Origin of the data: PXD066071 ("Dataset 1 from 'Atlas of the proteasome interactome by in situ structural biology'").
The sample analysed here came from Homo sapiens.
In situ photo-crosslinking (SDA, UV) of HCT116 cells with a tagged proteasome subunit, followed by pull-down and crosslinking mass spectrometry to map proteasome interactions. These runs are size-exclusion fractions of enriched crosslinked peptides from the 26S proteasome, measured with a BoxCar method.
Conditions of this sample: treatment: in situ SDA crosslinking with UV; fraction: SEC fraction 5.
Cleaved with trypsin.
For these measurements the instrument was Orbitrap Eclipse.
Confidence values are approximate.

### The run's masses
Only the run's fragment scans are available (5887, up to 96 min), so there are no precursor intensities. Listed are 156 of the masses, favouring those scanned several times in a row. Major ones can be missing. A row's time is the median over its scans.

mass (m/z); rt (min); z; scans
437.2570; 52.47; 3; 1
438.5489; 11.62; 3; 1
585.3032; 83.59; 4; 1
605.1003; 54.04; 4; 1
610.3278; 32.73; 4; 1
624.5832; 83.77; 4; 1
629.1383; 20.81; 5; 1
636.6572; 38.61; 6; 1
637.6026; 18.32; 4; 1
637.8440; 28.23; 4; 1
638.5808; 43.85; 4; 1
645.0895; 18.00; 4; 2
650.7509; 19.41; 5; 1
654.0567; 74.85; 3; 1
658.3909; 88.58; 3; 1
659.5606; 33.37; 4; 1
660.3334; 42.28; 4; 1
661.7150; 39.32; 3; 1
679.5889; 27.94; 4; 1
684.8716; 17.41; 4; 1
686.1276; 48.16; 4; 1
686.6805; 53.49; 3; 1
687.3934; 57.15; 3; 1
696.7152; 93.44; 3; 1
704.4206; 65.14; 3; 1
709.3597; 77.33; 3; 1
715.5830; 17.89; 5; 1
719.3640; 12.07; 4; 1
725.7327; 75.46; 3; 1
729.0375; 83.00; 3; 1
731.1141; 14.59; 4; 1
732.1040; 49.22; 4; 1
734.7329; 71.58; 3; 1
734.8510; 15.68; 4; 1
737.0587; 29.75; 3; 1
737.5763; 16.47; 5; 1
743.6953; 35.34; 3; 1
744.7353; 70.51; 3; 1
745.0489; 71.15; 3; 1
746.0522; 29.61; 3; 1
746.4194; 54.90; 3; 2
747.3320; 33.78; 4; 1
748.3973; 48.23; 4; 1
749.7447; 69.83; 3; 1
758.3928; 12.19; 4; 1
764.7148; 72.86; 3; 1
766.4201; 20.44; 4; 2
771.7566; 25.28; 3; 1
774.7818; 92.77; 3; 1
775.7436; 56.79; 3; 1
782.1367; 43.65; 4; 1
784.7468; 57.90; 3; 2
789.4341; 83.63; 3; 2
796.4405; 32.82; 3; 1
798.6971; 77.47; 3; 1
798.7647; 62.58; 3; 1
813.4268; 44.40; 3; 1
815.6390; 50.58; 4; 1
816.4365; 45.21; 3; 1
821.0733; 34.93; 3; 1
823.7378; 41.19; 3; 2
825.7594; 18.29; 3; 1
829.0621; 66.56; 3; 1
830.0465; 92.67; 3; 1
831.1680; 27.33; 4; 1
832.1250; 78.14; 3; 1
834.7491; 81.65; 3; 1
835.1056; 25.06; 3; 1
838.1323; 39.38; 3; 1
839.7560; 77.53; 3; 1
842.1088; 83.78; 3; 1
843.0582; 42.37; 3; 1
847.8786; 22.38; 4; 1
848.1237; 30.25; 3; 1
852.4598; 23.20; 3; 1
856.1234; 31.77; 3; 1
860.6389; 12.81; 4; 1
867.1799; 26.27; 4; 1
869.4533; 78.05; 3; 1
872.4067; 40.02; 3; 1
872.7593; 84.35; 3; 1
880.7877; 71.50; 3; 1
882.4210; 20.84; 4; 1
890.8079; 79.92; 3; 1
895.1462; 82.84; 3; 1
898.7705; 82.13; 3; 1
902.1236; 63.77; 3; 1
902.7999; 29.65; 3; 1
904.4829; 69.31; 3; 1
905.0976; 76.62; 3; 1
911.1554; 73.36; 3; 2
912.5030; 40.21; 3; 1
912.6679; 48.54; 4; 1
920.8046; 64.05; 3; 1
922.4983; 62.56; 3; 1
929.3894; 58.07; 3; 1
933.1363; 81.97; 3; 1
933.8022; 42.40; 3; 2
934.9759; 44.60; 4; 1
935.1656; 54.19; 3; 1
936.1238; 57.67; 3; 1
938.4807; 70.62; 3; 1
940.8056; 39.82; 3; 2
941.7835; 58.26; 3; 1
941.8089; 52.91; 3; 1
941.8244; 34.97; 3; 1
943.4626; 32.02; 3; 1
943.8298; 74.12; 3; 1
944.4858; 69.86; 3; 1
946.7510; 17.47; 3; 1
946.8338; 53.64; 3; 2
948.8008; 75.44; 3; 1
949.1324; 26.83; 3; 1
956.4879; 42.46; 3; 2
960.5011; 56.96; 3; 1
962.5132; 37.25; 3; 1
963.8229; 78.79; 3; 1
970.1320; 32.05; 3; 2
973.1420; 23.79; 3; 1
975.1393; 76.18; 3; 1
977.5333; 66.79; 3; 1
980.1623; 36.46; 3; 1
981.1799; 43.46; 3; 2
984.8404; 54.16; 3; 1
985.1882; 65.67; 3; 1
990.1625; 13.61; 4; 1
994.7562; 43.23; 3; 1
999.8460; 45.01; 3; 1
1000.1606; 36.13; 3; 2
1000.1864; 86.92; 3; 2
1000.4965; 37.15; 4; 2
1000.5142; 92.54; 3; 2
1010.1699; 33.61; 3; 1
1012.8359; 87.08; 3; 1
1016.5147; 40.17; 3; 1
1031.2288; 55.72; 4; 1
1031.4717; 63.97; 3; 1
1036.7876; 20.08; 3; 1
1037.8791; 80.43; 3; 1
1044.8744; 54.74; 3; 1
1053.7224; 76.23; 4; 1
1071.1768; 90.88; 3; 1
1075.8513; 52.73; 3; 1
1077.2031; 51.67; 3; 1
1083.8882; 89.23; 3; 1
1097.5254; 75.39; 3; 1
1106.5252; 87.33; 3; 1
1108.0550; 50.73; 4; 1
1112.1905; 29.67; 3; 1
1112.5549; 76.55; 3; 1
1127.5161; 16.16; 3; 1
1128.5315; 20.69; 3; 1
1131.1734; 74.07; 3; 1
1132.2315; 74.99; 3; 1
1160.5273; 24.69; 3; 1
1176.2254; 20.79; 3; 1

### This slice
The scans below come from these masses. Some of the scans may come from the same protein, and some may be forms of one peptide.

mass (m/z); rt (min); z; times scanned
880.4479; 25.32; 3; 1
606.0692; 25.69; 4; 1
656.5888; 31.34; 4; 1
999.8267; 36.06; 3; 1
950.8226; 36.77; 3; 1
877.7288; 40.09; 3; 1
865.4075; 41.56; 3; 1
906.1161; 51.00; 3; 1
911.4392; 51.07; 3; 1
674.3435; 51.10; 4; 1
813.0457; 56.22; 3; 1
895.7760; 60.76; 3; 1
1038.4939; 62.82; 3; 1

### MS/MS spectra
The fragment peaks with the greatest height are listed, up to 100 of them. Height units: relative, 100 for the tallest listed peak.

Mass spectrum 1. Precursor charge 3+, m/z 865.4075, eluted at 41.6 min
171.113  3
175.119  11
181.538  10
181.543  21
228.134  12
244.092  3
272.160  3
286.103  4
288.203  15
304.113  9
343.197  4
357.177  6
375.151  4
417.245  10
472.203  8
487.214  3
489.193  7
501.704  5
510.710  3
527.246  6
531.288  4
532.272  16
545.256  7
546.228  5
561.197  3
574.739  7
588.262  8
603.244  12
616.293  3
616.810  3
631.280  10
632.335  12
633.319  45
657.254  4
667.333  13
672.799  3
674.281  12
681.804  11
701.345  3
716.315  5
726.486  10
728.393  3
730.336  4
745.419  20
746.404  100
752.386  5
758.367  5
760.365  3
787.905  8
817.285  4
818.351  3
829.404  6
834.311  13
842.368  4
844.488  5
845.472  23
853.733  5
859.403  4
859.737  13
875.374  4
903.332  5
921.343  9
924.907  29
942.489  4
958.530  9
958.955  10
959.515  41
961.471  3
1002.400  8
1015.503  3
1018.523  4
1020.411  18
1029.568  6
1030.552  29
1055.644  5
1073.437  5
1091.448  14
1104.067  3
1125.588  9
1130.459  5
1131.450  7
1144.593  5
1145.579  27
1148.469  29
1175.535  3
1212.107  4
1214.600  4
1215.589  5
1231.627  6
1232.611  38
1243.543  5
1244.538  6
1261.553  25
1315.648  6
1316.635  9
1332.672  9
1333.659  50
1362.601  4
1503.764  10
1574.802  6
Annotated peaks: 175.119 (y_1), 288.203 (y_2), 417.245 (y_3), 532.272 (y_4), 633.319 (y_5), 746.404 (y_6), 845.472 (y_7), 959.515 (y_8), 1030.552 (y_9), 1145.579 (y_10), 1232.611 (y_11), 616.810 (y_11²⁺), 1333.659 (y_12), 667.333 (y_12²⁺), 1503.764 (y_14), 752.386 (y_14²⁺), 1574.802 (y_15), 787.905 (y_15²⁺), 228.134 (b_2), 357.177 (b_3), 472.203 (b_4), 603.244 (b_5), 674.281 (b_6), 834.311 (b_7), 921.343 (b_8), 1020.411 (b_9), 1091.448 (b_10), 1148.469 (b_11), 1261.553 (b_12), 1362.601 (b_13), 616.293 (y_5-NH3), 728.393 (y_6-H2O), 942.489 (y_8-NH3), 1214.600 (y_11-H2O), 1215.589 (y_11-NH3), 1315.648 (y_12-H2O), 1316.635 (y_12-NH3), 1175.535 (y_22-NH3²⁺), 657.254 (b_6-NH3), 817.285 (b_7-NH3), 903.332 (b_8-H2O), 1002.400 (b_9-H2O), 1073.437 (b_10-H2O), 1130.459 (b_11-H2O), 1131.450 (b_11-NH3), 1243.543 (b_12-H2O), 1244.538 (b_12-NH3), 859.403 (parent-H2O³⁺), 859.737 (parent-NH3³⁺), 171.113 (internal VA), 244.092 (internal NE), 272.160 (internal GIT), 286.103 (internal TSD-H2O), 304.113 (internal TSD), 343.197 (internal AGIT), 375.151 (internal TSDA)
Candidates, best first:
* LNEDMAC[Carbamidomethyl]SVAGITSDANVLTN[Deamidated]ELR (high, 98%)

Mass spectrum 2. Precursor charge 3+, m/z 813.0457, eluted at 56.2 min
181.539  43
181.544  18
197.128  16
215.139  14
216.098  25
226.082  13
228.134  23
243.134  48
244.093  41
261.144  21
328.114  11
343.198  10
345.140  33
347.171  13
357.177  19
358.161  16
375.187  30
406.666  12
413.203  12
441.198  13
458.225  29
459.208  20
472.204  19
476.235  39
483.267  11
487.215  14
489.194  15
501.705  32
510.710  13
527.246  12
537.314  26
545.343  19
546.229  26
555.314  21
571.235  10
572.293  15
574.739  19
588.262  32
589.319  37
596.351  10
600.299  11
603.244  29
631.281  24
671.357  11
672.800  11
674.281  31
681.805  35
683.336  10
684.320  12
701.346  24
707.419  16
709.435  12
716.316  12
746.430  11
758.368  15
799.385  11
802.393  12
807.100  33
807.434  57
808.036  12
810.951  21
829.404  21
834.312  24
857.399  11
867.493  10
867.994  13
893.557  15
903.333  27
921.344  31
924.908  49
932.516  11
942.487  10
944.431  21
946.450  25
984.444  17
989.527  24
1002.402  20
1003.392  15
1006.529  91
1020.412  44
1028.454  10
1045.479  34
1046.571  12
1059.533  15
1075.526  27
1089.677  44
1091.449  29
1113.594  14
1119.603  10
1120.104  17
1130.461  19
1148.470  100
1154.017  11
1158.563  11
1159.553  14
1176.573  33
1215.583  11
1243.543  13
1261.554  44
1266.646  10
Against scan 1, this peptide measures about 157.09 Da lighter. Recurring here: that scan's b_5, b_6, b_7, b_8, b_9, b_10, b_11 and b_12. Moved by the same mass: that scan's y_4 to 375.187 (y_3 here), y_5 to 476.235 (y_4 here), y_6 to 589.319 (y_5 here), y_11 to 1075.526 (y_10 here), y_12 to 1176.573 (y_11 here).
Annotated peaks: 261.144 (y_2), 375.187 (y_3), 476.235 (y_4), 589.319 (y_5), 1075.526 (y_10), 1176.573 (y_11), 228.134 (b_2), 357.177 (b_3), 472.204 (b_4), 603.244 (b_5), 674.281 (b_6), 834.312 (b_7), 921.344 (b_8), 1020.412 (b_9), 1091.449 (b_10), 1148.470 (b_11), 1261.554 (b_12), 243.134 (y_2-H2O), 358.161 (y_3-NH3), 458.225 (y_4-H2O), 459.208 (y_4-NH3), 572.293 (y_5-NH3), 671.357 (y_6-NH3), 1158.563 (y_11-H2O), 1159.553 (y_11-NH3), 903.333 (b_8-H2O), 1002.402 (b_9-H2O), 1003.392 (b_9-NH3), 1130.461 (b_11-H2O), 1243.543 (b_12-H2O), 343.198 (internal AGIT), 345.140 (internal TNE)
Candidates, best first:
* LNEDMAC[Carbamidomethyl]SVAGITSDANVLTNEL (high, 99%)

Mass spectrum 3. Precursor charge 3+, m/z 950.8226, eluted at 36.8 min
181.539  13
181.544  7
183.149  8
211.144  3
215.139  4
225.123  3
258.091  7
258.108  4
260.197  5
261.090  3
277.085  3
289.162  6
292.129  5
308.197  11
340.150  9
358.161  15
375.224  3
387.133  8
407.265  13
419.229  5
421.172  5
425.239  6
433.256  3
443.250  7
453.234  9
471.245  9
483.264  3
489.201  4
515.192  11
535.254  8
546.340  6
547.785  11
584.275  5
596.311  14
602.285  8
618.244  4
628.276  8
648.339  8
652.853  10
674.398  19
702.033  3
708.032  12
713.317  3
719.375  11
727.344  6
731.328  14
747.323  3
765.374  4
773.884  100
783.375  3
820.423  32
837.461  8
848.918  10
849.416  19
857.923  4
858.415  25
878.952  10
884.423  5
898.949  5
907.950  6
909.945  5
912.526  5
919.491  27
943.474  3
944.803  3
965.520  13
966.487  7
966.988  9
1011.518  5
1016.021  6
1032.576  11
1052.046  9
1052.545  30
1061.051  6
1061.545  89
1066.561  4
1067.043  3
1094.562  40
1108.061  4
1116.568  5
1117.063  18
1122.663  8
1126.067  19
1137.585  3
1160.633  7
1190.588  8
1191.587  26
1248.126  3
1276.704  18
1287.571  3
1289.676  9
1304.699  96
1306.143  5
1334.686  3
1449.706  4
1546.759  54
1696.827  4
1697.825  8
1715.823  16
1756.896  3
Annotated peaks: 260.197 (y_2), 375.224 (y_3), 535.254 (y_4), 648.339 (y_5), 719.375 (y_6), 820.423 (y_7), 919.491 (y_8), 1032.576 (y_9), 1160.633 (y_10), 1289.676 (y_11), 1449.706 (y_12), 1546.759 (y_13), 773.884 (y_13²⁺), 1756.896 (y_15), 878.952 (y_15²⁺), 943.474 (y_16²⁺), 433.256 (b_3), 546.340 (b_4), 674.398 (b_5), 837.461 (b_6), 965.520 (b_7), 483.264 (b_7²⁺), 1094.562 (b_8), 547.785 (b_8²⁺), 596.311 (b_9²⁺), 1304.699 (b_10), 652.853 (b_10²⁺), 909.945 (b_14²⁺), 966.487 (b_15²⁺), 1016.021 (b_16²⁺), 765.374 (y_13-NH3²⁺), 1066.561 (a_8), 1276.704 (a_10), 183.149 (internal PI-CO), 211.144 (internal PI), 258.091 (internal PC[Carbamidomethyl]), 258.108 (internal QE), 292.129 (internal QY), 308.197 (internal PIP), 387.133 (internal PC[Carbamidomethyl]E), 421.172 (internal YQE), 515.192 (internal PC[Carbamidomethyl]EQ), 628.276 (internal PC[Carbamidomethyl]EQL), 727.344 (internal PC[Carbamidomethyl]EQLV), 966.988 (b_15²⁺ M+1)
Candidates, best first:
* RYLLQYQEPIPC[Carbamidomethyl]EQLVTALC[Carbamidomethyl]DIK (high, 99%)

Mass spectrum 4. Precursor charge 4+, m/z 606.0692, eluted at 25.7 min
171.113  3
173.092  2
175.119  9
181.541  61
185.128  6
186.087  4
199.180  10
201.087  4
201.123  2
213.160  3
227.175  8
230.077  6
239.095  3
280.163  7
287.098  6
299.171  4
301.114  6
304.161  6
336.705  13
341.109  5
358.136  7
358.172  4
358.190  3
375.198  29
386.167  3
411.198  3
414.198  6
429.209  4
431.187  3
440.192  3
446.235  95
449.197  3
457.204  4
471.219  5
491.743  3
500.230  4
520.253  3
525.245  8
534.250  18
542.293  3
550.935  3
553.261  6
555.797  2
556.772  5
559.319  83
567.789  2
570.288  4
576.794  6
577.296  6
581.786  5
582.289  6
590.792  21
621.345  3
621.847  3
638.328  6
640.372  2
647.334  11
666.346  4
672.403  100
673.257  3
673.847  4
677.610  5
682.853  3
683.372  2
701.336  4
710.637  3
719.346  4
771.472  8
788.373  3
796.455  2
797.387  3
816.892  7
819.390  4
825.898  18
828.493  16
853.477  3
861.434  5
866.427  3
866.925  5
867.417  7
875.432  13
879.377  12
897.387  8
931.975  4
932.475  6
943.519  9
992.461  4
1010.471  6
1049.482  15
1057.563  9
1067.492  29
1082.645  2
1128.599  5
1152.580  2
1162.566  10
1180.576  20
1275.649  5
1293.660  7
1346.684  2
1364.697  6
Annotated peaks: 175.119 (y_1), 304.161 (y_2), 375.198 (y_3), 446.235 (y_4), 559.319 (y_5), 280.163 (y_5²⁺), 672.403 (y_6), 336.705 (y_6²⁺), 771.472 (y_7), 828.493 (y_8), 943.519 (y_9), 1057.563 (y_10), 1128.599 (y_11), 621.345 (y_12²⁺), 201.087 (b_2), 897.387 (b_9), 449.197 (b_9²⁺), 1010.471 (b_10), 1067.492 (b_11), 534.250 (b_11²⁺), 1180.576 (b_12), 590.792 (b_12²⁺), 1293.660 (b_13), 647.334 (b_13²⁺), 1364.697 (b_14), 682.853 (b_14²⁺), 797.387 (b_16²⁺), 825.898 (b_17²⁺), 875.432 (b_18²⁺), 931.975 (b_19²⁺), 358.172 (y_3-NH3), 429.209 (y_4-NH3), 542.293 (y_5-NH3), 555.797 (y_11-H2O²⁺), 719.346 (b_8-H2O), 879.377 (b_9-H2O), 440.192 (b_9-H2O²⁺), 992.461 (b_10-H2O), 1049.482 (b_11-H2O), 525.245 (b_11-H2O²⁺), 1162.566 (b_12-H2O), 581.786 (b_12-H2O²⁺), 1275.649 (b_13-H2O), 638.328 (b_13-H2O²⁺), 1346.684 (b_14-H2O), 673.847 (b_14-H2O²⁺), 816.892 (b_17-H2O²⁺), 866.427 (b_18-H2O²⁺), 866.925 (b_18-NH3²⁺), 173.092 (a_2), 1152.580 (a_12), 171.113 (internal IG), 185.128 (internal AI), 186.087 (internal AN), 199.180 (internal IL-CO), 213.160 (internal VL), 227.175 (internal IL), 230.077 (internal ND), 287.098 (internal NDG), 299.171 (internal LAN), 301.114 (internal AND), 358.136 (internal ANDG), 386.167 (internal NDGV), 414.198 (internal LAND), 582.289 (b_12-H2O²⁺ M+1), 621.847 (y_12²⁺ M+1), 932.475 (b_19²⁺ M+1)
Candidates, best first:
* EAIGHAGTC[Carbamidomethyl]LGILANDGVLLAAER (high, 99%)

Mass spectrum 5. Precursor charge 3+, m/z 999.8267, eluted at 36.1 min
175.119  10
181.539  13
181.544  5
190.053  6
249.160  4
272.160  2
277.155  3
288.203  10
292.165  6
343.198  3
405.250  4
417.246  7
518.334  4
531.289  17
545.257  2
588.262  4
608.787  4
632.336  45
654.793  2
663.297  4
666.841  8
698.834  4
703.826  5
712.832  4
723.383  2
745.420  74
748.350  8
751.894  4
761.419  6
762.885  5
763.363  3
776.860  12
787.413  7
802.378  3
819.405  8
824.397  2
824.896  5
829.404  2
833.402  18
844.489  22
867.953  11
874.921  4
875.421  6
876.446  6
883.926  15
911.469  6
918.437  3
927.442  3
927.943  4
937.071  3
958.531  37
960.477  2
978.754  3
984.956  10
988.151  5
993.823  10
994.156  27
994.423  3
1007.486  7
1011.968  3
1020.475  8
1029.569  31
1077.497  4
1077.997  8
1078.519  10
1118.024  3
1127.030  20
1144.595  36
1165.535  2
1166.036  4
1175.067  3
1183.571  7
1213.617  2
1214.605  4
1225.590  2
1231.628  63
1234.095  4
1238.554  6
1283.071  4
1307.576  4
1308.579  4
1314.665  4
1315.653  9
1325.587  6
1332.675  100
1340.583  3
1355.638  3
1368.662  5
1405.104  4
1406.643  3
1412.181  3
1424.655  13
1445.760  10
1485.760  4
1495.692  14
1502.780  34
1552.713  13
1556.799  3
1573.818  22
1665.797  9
Compared with scan 1, this peptide measures about 403.26 Da heavier. The peaks in common include that scan's y_1, y_2 and y_3.
Annotated peaks: 175.119 (y_1), 288.203 (y_2), 417.246 (y_3), 531.289 (y_4), 632.336 (y_5), 745.420 (y_6), 844.489 (y_7), 958.531 (y_8), 1029.569 (y_9), 1144.595 (y_10), 1231.628 (y_11), 1332.675 (y_12), 666.841 (y_12²⁺), 1445.760 (y_13), 723.383 (y_13²⁺), 1502.780 (y_14), 751.894 (y_14²⁺), 1573.818 (y_15), 787.413 (y_15²⁺), 960.477 (y_18²⁺), 277.155 (b_2), 405.250 (b_3), 518.334 (b_4), 761.419 (b_6), 876.446 (b_7), 1007.486 (b_8), 1078.519 (b_9), 1238.554 (b_10), 1325.587 (b_11), 663.297 (b_11²⁺), 1424.655 (b_12), 712.832 (b_12²⁺), 1495.692 (b_13), 748.350 (b_13²⁺), 1552.713 (b_14), 776.860 (b_14²⁺), 1665.797 (b_15), 833.402 (b_15²⁺), 883.926 (b_16²⁺), 927.442 (b_17²⁺), 984.956 (b_18²⁺), 1020.475 (b_19²⁺), 1077.497 (b_20²⁺), 1127.030 (b_21²⁺), 1183.571 (b_22²⁺), 1234.095 (b_23²⁺), 1355.638 (b_25²⁺), 1412.181 (b_26²⁺), 1213.617 (y_11-H2O), 1214.605 (y_11-NH3), 1314.665 (y_12-H2O), 1315.653 (y_12-NH3), 1485.760 (y_14-NH3), 1556.799 (y_15-NH3), 1307.576 (b_11-H2O), 1406.643 (b_12-H2O), 703.826 (b_12-H2O²⁺), 824.397 (b_15-H2O²⁺), 824.896 (b_15-NH3²⁺), 874.921 (b_16-H2O²⁺), 875.421 (b_16-NH3²⁺), 918.437 (b_17-H2O²⁺), 1011.968 (b_19-NH3²⁺), 1118.024 (b_21-H2O²⁺), 1175.067 (b_22-NH3²⁺), 1225.590 (b_23-NH3²⁺), 249.160 (a_2), 993.823 (parent-H2O³⁺), 994.156 (parent-NH3³⁺), 272.160 (internal GIT), 292.165 (internal YK), 343.198 (internal AGIT), 927.943 (b_17²⁺ M+1), 1077.997 (b_20²⁺ M+1), 1308.579 (b_11-H2O M+1)
Candidates, best first:
* IYKLNEDMAC[Carbamidomethyl]SVAGITSDANVLTNELR (high, 99%)

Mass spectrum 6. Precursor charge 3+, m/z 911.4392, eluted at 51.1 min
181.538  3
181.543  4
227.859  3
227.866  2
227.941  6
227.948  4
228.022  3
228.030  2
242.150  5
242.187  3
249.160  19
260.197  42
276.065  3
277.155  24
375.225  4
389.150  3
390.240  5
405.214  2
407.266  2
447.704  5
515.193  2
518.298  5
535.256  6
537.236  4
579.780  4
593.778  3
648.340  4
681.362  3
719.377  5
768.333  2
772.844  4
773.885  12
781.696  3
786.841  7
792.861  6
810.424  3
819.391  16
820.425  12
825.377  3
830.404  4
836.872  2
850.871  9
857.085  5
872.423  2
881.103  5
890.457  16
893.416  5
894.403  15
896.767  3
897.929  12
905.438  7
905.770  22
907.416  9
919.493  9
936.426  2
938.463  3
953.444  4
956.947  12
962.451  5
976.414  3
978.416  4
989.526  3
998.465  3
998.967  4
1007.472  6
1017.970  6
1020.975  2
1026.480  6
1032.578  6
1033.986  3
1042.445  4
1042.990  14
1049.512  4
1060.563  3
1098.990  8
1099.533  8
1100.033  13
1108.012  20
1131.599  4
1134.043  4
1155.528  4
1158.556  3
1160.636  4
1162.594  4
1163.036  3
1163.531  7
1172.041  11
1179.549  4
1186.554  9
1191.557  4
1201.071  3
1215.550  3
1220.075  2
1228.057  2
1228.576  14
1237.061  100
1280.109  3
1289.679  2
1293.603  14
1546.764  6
Against scan 3, this peptide measures about 118.15 Da lighter. Recurring here: scan 3's y_6, y_7, y_8, y_9, y_10, y_11, y_13 and y_13²⁺. Shifted by that mass: scan 3's b_8 to 976.414 (b_7 here), b_10 to 1186.554 (b_9 here).
Annotated peaks: 260.197 (y_2), 375.225 (y_3), 535.256 (y_4), 648.340 (y_5), 719.377 (y_6), 820.425 (y_7), 919.493 (y_8), 1032.578 (y_9), 1160.636 (y_10), 1289.679 (y_11), 1546.764 (y_13), 773.885 (y_13²⁺), 962.451 (y_16²⁺), 1026.480 (y_17²⁺), 1108.012 (y_18²⁺), 1172.041 (y_19²⁺), 781.696 (y_19³⁺), 1228.576 (y_20²⁺), 819.391 (y_20³⁺), 857.085 (y_21³⁺), 277.155 (b_2), 390.240 (b_3), 518.298 (b_4), 681.362 (b_5), 976.414 (b_7), 1186.554 (b_9), 242.187 (y_2-H2O), 953.444 (y_16-H2O²⁺), 1017.970 (y_17-NH3²⁺), 1163.036 (y_19-H2O²⁺), 1163.531 (y_19-NH3²⁺), 1220.075 (y_20-NH3²⁺), 249.160 (a_2), 1158.556 (a_9), 905.438 (parent-H2O³⁺), 905.770 (parent-NH3³⁺), 242.150 (internal LQ), 276.065 (internal C[Carbamidomethyl]D), 389.150 (internal LC[Carbamidomethyl]D), 405.214 (internal LQY), 515.193 (internal PC[Carbamidomethyl]EQ)
Candidates, best first:
* YLLQYQEPIPC[Carbamidomethyl]EQLVTALC[Carbamidomethyl]DIK and a calcium ion in place of two protons (+37.947 Da), position not fixed by the fragments (fairly high, 90%)

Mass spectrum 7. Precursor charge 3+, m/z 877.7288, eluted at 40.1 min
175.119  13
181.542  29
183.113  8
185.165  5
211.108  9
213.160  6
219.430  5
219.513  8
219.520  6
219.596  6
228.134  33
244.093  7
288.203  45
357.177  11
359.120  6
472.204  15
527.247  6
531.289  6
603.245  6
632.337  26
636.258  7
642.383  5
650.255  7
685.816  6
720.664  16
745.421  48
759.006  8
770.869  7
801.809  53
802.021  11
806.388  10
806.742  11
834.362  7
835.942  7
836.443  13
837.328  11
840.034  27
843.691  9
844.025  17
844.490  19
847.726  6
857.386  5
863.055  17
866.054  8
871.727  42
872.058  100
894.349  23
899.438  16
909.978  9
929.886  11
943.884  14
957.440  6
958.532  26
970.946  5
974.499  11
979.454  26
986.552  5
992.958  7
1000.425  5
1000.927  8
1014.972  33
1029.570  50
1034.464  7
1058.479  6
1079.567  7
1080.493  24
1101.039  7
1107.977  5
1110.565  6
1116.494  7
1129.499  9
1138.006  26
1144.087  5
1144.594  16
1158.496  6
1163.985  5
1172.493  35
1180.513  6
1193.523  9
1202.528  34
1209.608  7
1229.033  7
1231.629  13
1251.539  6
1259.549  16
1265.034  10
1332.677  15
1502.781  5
Annotated peaks: no ion series assigned
Candidates, best first: unassigned

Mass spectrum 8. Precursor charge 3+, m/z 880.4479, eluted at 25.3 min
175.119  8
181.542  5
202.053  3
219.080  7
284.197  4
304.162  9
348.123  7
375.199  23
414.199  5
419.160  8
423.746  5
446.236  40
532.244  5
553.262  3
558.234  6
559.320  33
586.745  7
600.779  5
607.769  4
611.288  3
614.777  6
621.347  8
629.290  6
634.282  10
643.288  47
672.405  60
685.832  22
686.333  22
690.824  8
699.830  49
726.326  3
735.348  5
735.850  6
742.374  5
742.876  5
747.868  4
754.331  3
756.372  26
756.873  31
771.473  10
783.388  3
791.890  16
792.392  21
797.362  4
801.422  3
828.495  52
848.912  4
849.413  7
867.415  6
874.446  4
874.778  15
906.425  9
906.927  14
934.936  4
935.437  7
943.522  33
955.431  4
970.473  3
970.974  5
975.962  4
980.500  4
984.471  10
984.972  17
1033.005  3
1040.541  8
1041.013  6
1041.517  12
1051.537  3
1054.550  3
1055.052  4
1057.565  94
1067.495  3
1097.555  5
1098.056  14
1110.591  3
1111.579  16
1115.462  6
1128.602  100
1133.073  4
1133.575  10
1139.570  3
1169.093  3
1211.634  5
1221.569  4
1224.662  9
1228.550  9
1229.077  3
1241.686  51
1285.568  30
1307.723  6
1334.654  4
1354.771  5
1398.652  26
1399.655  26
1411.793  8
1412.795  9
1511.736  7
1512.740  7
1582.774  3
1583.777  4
Compared with scan 4, the neutral mass is about 218.07 Da heavier. The peaks in common include that scan's y_5, y_6, y_7, y_8, y_9, y_10, y_11 and y_12²⁺. Moved by the same mass, divided by the ion's charge: scan 4's b_2 to 419.160 (b_4 here), b_9 to 1115.462 (b_11 here), b_9²⁺ to 558.234 (b_11²⁺ here), b_10 to 1228.550 (b_12 here), b_11 to 1285.568 (b_13 here).
Annotated peaks: 175.119 (y_1), 304.162 (y_2), 375.199 (y_3), 446.236 (y_4), 559.320 (y_5), 672.405 (y_6), 771.473 (y_7), 828.495 (y_8), 943.522 (y_9), 1057.565 (y_10), 1128.602 (y_11), 1241.686 (y_12), 621.347 (y_12²⁺), 1354.771 (y_13), 1411.793 (y_14), 1054.550 (y_21²⁺), 219.080 (b_2), 348.123 (b_3), 419.160 (b_4), 532.244 (b_5), 726.326 (b_7), 797.362 (b_8), 955.431 (b_10), 1115.462 (b_11), 558.234 (b_11²⁺), 1228.550 (b_12), 614.777 (b_12²⁺), 1285.568 (b_13), 643.288 (b_13²⁺), 1398.652 (b_14), 699.830 (b_14²⁺), 1511.736 (b_15), 756.372 (b_15²⁺), 1582.774 (b_16), 791.890 (b_16²⁺), 848.912 (b_17²⁺), 906.425 (b_18²⁺), 934.936 (b_19²⁺), 984.471 (b_20²⁺), 1041.013 (b_21²⁺), 1097.555 (b_22²⁺), 1133.073 (b_23²⁺), 1040.541 (y_10-NH3), 1110.591 (y_11-H2O), 1111.579 (y_11-NH3), 1224.662 (y_12-NH3), 1221.569 (b_13-CH4SO), 634.282 (b_13-H2O²⁺), 1334.654 (b_14-CH4SO), 690.824 (b_14-H2O²⁺), 975.962 (b_20-NH3²⁺), 874.446 (parent-H2O³⁺), 874.778 (parent-NH3³⁺), 284.197 (internal LGI), 414.199 (internal LAND), 756.873 (b_15²⁺ M+1), 792.392 (b_16²⁺ M+1), 849.413 (b_17²⁺ M+1), 906.927 (b_18²⁺ M+1), 935.437 (b_19²⁺ M+1), 984.972 (b_20²⁺ M+1), 1041.517 (b_21²⁺ M+1), 1055.052 (y_21²⁺ M+1), 1399.655 (b_14 M+1), 1412.795 (y_14 M+1), 1512.740 (b_15 M+1), 1583.777 (b_16 M+1)
Candidates, best first:
* AM[Oxidation]EAIGHAGTC[Carbamidomethyl]LGILANDGVLLAAER (high, 99%)

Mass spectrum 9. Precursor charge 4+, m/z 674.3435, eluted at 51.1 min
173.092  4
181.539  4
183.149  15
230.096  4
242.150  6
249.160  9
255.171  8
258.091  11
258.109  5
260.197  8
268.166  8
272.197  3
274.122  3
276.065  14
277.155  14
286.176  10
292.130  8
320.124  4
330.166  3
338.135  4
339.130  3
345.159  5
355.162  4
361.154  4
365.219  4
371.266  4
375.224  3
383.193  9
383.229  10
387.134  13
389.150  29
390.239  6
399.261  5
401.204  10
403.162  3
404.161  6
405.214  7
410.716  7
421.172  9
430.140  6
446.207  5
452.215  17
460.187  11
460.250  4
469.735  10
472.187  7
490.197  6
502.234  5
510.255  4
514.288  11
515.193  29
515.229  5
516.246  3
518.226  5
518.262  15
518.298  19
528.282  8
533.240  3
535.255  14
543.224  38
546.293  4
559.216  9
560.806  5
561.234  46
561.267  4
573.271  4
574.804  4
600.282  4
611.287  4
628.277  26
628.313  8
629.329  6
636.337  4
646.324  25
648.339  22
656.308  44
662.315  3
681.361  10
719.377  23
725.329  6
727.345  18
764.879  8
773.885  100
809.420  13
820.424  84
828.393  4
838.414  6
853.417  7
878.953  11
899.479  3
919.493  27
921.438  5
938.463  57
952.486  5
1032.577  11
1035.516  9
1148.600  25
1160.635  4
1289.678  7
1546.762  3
Compared with scan 6, the neutral mass is about 37.95 Da lighter. The peaks in common include scan 6's y_6, y_7, y_8, y_9, y_10, y_11, y_13 and y_13²⁺. Moved by the same mass: scan 6's b_7 to 938.463, b_9 to 1148.600.
Annotated peaks: 260.197 (y_2), 375.224 (y_3), 535.255 (y_4), 648.339 (y_5), 719.377 (y_6), 820.424 (y_7), 410.716 (y_7²⁺), 919.493 (y_8), 460.250 (y_8²⁺), 1032.577 (y_9), 1160.635 (y_10), 1289.678 (y_11), 1546.762 (y_13), 773.885 (y_13²⁺), 878.953 (y_15²⁺), 277.155 (b_2), 390.239 (b_3), 518.298 (b_4), 681.361 (b_5), 809.420 (b_6), 938.463 (b_7), 1035.516 (b_8), 1148.600 (b_9), 518.226 (y_4-NH3), 636.337 (y_11-H2O²⁺), 764.879 (y_13-H2O²⁺), 921.438 (b_7-NH3), 249.160 (a_2), 173.092 (internal TA), 230.096 (internal PC[Carbamidomethyl]-CO), 242.150 (internal LQ), 258.091 (internal PC[Carbamidomethyl]), 258.109 (internal QE), 268.166 (internal TAL-H2O), 274.122 (internal LC[Carbamidomethyl]), 276.065 (internal C[Carbamidomethyl]D), 286.176 (internal TAL), 292.130 (internal QY), 345.159 (internal ALC[Carbamidomethyl]), 355.162 (internal QEP), 387.134 (internal PC[Carbamidomethyl]E), 389.150 (internal LC[Carbamidomethyl]D), 403.162 (internal YQE-H2O), 405.214 (internal LQY), 421.172 (internal YQE), 446.207 (internal TALC[Carbamidomethyl]), 460.187 (internal ALC[Carbamidomethyl]D), 502.234 (internal LC[Carbamidomethyl]DI), 515.193 (internal PC[Carbamidomethyl]EQ), 628.277 (internal PC[Carbamidomethyl]EQL), 725.329 (internal PIPC[Carbamidomethyl]EQ), 727.345 (internal PC[Carbamidomethyl]EQLV)
Candidates, best first:
* YLLQYQEPIPC[Carbamidomethyl]EQLVTALC[Carbamidomethyl]DIK (high, 99%)

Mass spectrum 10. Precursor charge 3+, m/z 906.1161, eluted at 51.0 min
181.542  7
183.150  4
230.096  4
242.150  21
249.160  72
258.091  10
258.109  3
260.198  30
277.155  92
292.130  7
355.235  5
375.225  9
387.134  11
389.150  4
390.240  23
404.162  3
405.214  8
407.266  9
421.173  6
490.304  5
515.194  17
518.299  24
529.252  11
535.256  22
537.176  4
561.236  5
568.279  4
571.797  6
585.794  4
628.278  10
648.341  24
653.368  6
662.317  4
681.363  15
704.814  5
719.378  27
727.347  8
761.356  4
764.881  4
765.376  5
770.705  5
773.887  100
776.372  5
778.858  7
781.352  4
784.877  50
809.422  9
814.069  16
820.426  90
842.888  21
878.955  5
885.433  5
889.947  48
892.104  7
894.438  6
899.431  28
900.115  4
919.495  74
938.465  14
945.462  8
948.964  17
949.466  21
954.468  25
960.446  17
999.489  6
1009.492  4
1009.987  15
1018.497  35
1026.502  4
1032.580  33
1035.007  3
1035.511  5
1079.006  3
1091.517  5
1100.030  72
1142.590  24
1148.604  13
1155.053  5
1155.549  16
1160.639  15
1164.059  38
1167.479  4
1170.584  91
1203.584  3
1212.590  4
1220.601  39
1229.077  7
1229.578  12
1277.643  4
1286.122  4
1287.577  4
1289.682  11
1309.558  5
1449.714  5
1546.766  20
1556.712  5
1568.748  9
Relative to scan 9, this peptide measures about 21.98 Da heavier. Recurring here: scan 9's y_7, y_8, y_9, y_10, y_11, y_13, y_13²⁺ and y_15²⁺. Moved by the same mass: that scan's b_7 to 960.446, b_9 to 1170.584.
Annotated peaks: 260.198 (y_2), 375.225 (y_3), 535.256 (y_4), 648.341 (y_5), 719.378 (y_6), 820.426 (y_7), 919.495 (y_8), 1032.580 (y_9), 1160.639 (y_10), 1289.682 (y_11), 1449.714 (y_12), 1546.766 (y_13), 773.887 (y_13²⁺), 878.955 (y_15²⁺), 954.468 (y_16²⁺), 1018.497 (y_17²⁺), 1100.030 (y_18²⁺), 1164.059 (y_19²⁺), 776.372 (y_19³⁺), 1220.601 (y_20²⁺), 814.069 (y_20³⁺), 277.155 (b_2), 390.240 (b_3), 518.299 (b_4), 681.363 (b_5), 809.422 (b_6), 960.446 (b_7), 1170.584 (b_9), 1556.712 (b_12), 764.881 (y_13-H2O²⁺), 765.376 (y_13-NH3²⁺), 945.462 (y_16-H2O²⁺), 1009.492 (y_17-H2O²⁺), 1009.987 (y_17-NH3²⁺), 1091.517 (y_18-NH3²⁺), 1155.053 (y_19-H2O²⁺), 1155.549 (y_19-NH3²⁺), 249.160 (a_2), 490.304 (a_4), 653.368 (a_5), 1142.590 (a_9), 900.115 (parent-H2O³⁺), 230.096 (internal PC[Carbamidomethyl]-CO), 242.150 (internal LQ), 258.091 (internal PC[Carbamidomethyl]), 258.109 (internal EQ), 292.130 (internal QY), 355.235 (internal LLQ), 387.134 (internal PC[Carbamidomethyl]E), 389.150 (internal LC[Carbamidomethyl]D), 405.214 (internal LQY), 515.194 (internal PC[Carbamidomethyl]EQ), 628.278 (internal PC[Carbamidomethyl]EQL), 727.347 (internal PC[Carbamidomethyl]EQLV)
Candidates, best first:
* YLLQYQEPIPC[Carbamidomethyl]EQLVTALC[Carbamidomethyl]DIK and a sodium ion in place of a proton (+21.982 Da), position not fixed by the fragments (fairly high, 90%)

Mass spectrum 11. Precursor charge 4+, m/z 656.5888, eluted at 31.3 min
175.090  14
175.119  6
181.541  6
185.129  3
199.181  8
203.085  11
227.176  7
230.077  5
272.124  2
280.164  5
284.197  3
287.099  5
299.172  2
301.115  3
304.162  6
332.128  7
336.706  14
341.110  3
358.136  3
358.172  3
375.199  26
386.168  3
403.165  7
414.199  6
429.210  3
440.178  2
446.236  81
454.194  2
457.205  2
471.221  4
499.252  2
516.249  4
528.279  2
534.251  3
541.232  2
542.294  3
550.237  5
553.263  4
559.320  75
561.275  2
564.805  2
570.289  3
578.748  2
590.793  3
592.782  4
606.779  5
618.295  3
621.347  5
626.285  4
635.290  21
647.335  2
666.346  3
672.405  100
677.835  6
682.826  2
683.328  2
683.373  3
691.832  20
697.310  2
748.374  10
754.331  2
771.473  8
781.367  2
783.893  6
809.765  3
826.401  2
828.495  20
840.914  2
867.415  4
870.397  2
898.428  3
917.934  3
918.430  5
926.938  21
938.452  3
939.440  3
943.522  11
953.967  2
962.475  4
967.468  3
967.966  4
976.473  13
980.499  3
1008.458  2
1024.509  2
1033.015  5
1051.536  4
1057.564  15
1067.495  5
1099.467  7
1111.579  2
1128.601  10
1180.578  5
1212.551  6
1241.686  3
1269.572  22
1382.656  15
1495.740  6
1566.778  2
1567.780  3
Compared with scan 8, this peptide measures about 16.00 Da lighter. The peaks in common include scan 8's y_6, y_7, y_8, y_9, y_10, y_11, y_12 and y_12²⁺. Shifted by that mass: scan 8's b_2 to 203.085, b_3 to 332.128, b_4 to 403.165, b_5 to 516.249, b_8 to 781.367.
Annotated peaks: 175.119 (y_1), 304.162 (y_2), 375.199 (y_3), 446.236 (y_4), 559.320 (y_5), 280.164 (y_5²⁺), 672.405 (y_6), 336.706 (y_6²⁺), 771.473 (y_7), 828.495 (y_8), 943.522 (y_9), 1057.564 (y_10), 1128.601 (y_11), 564.805 (y_11²⁺), 1241.686 (y_12), 621.347 (y_12²⁺), 203.085 (b_2), 332.128 (b_3), 403.165 (b_4), 516.249 (b_5), 781.367 (b_8), 939.440 (b_10), 1099.467 (b_11), 550.237 (b_11²⁺), 1212.551 (b_12), 606.779 (b_12²⁺), 1269.572 (b_13), 635.290 (b_13²⁺), 1382.656 (b_14), 691.832 (b_14²⁺), 1495.740 (b_15), 748.374 (b_15²⁺), 1566.778 (b_16), 783.893 (b_16²⁺), 840.914 (b_17²⁺), 898.428 (b_18²⁺), 926.938 (b_19²⁺), 976.473 (b_20²⁺), 1033.015 (b_21²⁺), 358.172 (y_3-NH3), 429.210 (y_4-NH3), 542.294 (y_5-NH3), 1111.579 (y_11-NH3), 541.232 (b_11-H2O²⁺), 626.285 (b_13-H2O²⁺), 682.826 (b_14-H2O²⁺), 917.934 (b_19-H2O²⁺), 918.430 (b_19-NH3²⁺), 967.468 (b_20-H2O²⁺), 967.966 (b_20-NH3²⁺), 1024.509 (b_21-NH3²⁺), 175.090 (a_2), 185.129 (internal AI), 199.181 (internal IL-CO), 227.176 (internal IL), 230.077 (internal ND), 272.124 (internal DGV), 284.197 (internal LGI), 287.099 (internal NDG), 299.172 (internal LAN), 301.115 (internal AND), 358.136 (internal ANDG), 386.168 (internal NDGV), 414.199 (internal LAND), 683.328 (b_14-H2O²⁺ M+1), 1567.780 (b_16 M+1)
Candidates, best first:
* AMEAIGHAGTC[Carbamidomethyl]LGILANDGVLLAAER (high, 99%)

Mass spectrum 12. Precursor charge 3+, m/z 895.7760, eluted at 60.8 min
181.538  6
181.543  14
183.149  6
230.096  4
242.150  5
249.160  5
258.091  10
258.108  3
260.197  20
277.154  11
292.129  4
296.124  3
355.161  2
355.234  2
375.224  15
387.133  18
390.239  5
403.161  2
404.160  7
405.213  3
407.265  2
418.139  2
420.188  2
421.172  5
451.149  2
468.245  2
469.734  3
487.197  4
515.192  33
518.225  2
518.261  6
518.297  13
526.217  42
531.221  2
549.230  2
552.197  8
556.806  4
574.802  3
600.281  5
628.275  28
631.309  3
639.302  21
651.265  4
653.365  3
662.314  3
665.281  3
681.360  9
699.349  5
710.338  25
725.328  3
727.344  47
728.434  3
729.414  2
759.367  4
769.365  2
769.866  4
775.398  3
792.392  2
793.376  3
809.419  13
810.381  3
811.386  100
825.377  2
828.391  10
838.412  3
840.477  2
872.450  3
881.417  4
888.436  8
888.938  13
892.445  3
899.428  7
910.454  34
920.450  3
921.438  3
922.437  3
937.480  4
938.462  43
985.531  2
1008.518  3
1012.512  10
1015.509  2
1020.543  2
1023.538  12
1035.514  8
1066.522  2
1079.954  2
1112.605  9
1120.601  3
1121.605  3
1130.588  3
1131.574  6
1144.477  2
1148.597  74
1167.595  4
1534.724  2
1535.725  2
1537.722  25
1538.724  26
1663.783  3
Compared with scan 9, the neutral mass is about 9.04 Da lighter. The peaks in common include scan 9's b_4, b_5, b_6, b_7, b_8, b_9, y_2 and y_3. Moved by the same mass: scan 9's y_4 to 526.217, y_5 to 639.302, y_6 to 710.338, y_7 to 811.386, y_8 to 910.454.
Annotated peaks: 260.197 (y_2), 375.224 (y_3), 526.217 (y_4), 639.302 (y_5), 710.338 (y_6), 811.386 (y_7), 910.454 (y_8), 1023.538 (y_9), 1537.722 (y_13), 769.365 (y_13²⁺), 277.154 (b_2), 390.239 (b_3), 518.297 (b_4), 681.360 (b_5), 809.419 (b_6), 938.462 (b_7), 1035.514 (b_8), 1148.597 (b_9), 1534.724 (b_12), 793.376 (y_7-H2O), 892.445 (y_8-H2O), 792.392 (b_6-NH3), 920.450 (b_7-H2O), 921.438 (b_7-NH3), 1130.588 (b_9-H2O), 1131.574 (b_9-NH3), 249.160 (a_2), 653.365 (a_5), 1120.601 (a_9), 230.096 (internal PC[Carbamidomethyl]-CO), 242.150 (internal LQ), 258.091 (internal PC[Carbamidomethyl]), 258.108 (internal QE), 292.129 (internal QY), 355.161 (internal QEP), 355.234 (internal LLQ), 387.133 (internal PC[Carbamidomethyl]E), 403.161 (internal YQE-H2O), 405.213 (internal LQY), 418.139 (internal C[Carbamidomethyl]EQ), 420.188 (internal QYQ), 421.172 (internal YQE), 451.149 (internal ALC[Trioxidation]D), 468.245 (internal QEPI), 515.192 (internal PC[Carbamidomethyl]EQ), 518.225 (internal YQEP), 531.221 (internal C[Carbamidomethyl]EQL), 549.230 (internal QYQE), 628.275 (internal PC[Carbamidomethyl]EQL), 725.328 (internal PIPC[Carbamidomethyl]EQ), 727.344 (internal PC[Carbamidomethyl]EQLV), 769.866 (y_13²⁺ M+1), 922.437 (b_7-NH3 M+1), 1121.605 (a_9 M+1), 1535.725 (b_12 M+1), 1538.724 (y_13 M+1)
Candidates, best first:
* YLLQYQEPIPC[Carbamidomethyl]EQLVTALC[Trioxidation]DIK (fairly high, 90%)

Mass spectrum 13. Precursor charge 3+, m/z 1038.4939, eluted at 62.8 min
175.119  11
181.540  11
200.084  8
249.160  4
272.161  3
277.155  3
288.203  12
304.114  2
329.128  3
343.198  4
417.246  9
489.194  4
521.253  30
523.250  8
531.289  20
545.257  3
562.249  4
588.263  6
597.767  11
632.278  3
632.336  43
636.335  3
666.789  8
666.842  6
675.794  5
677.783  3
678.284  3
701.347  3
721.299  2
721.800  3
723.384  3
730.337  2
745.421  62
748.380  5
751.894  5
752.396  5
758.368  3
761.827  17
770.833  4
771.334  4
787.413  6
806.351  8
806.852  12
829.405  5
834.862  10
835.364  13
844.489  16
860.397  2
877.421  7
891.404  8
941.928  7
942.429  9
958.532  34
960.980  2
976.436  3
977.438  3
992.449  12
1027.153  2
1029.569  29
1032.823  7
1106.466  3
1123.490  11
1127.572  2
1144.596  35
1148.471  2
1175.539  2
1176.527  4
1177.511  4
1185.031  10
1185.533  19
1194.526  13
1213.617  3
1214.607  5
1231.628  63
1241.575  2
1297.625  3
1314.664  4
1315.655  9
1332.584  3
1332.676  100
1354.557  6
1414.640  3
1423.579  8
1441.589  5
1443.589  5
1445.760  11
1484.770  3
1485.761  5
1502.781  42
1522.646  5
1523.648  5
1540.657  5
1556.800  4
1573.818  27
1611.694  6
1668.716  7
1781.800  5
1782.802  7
Annotated peaks: no ion series assigned
Candidates, best first: no peptide assigned

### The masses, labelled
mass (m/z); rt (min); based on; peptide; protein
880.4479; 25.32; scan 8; AM[Oxidation]EAIGHAGTC[Carbamidomethyl]LGILANDGVLLAAER; PSMA4
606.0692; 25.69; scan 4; EAIGHAGTC[Carbamidomethyl]LGILANDGVLLAAER; PSMA4
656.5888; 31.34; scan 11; AMEAIGHAGTC[Carbamidomethyl]LGILANDGVLLAAER; PSMA4
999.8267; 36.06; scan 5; IYKLNEDMAC[Carbamidomethyl]SVAGITSDANVLTNELR; PSMA4
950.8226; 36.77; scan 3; RYLLQYQEPIPC[Carbamidomethyl]EQLVTALC[Carbamidomethyl]DIK; PSMA4
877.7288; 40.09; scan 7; unlabelled; -
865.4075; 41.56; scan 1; LNEDMAC[Carbamidomethyl]SVAGITSDANVLTN[Deamidated]ELR; PSMA4
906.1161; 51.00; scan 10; YLLQYQEPIPC[Carbamidomethyl]EQLVTALC[Carbamidomethyl]DIK with a sodium ion in place of a proton (+21.982 Da); the site is not settled; PSMA4
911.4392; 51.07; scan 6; YLLQYQEPIPC[Carbamidomethyl]EQLVTALC[Carbamidomethyl]DIK and a calcium ion in place of two protons (+37.947 Da), position not fixed by the fragments; PSMA4
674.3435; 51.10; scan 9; YLLQYQEPIPC[Carbamidomethyl]EQLVTALC[Carbamidomethyl]DIK; PSMA4
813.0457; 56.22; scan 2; LNEDMAC[Carbamidomethyl]SVAGITSDANVLTNEL; PSMA4
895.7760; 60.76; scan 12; YLLQYQEPIPC[Carbamidomethyl]EQLVTALC[Trioxidation]DIK; PSMA4
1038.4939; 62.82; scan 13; unlabelled; -

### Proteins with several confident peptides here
- Scans 1, 2, 3, 4, 5, 6, 8, 9, 10, 11 and 12: 7 peptides of Proteasome subunit alpha type-4 (PSMA4, P25789). These scans cover residues 24-49, 65-91 and 96-118 of its 261 residues.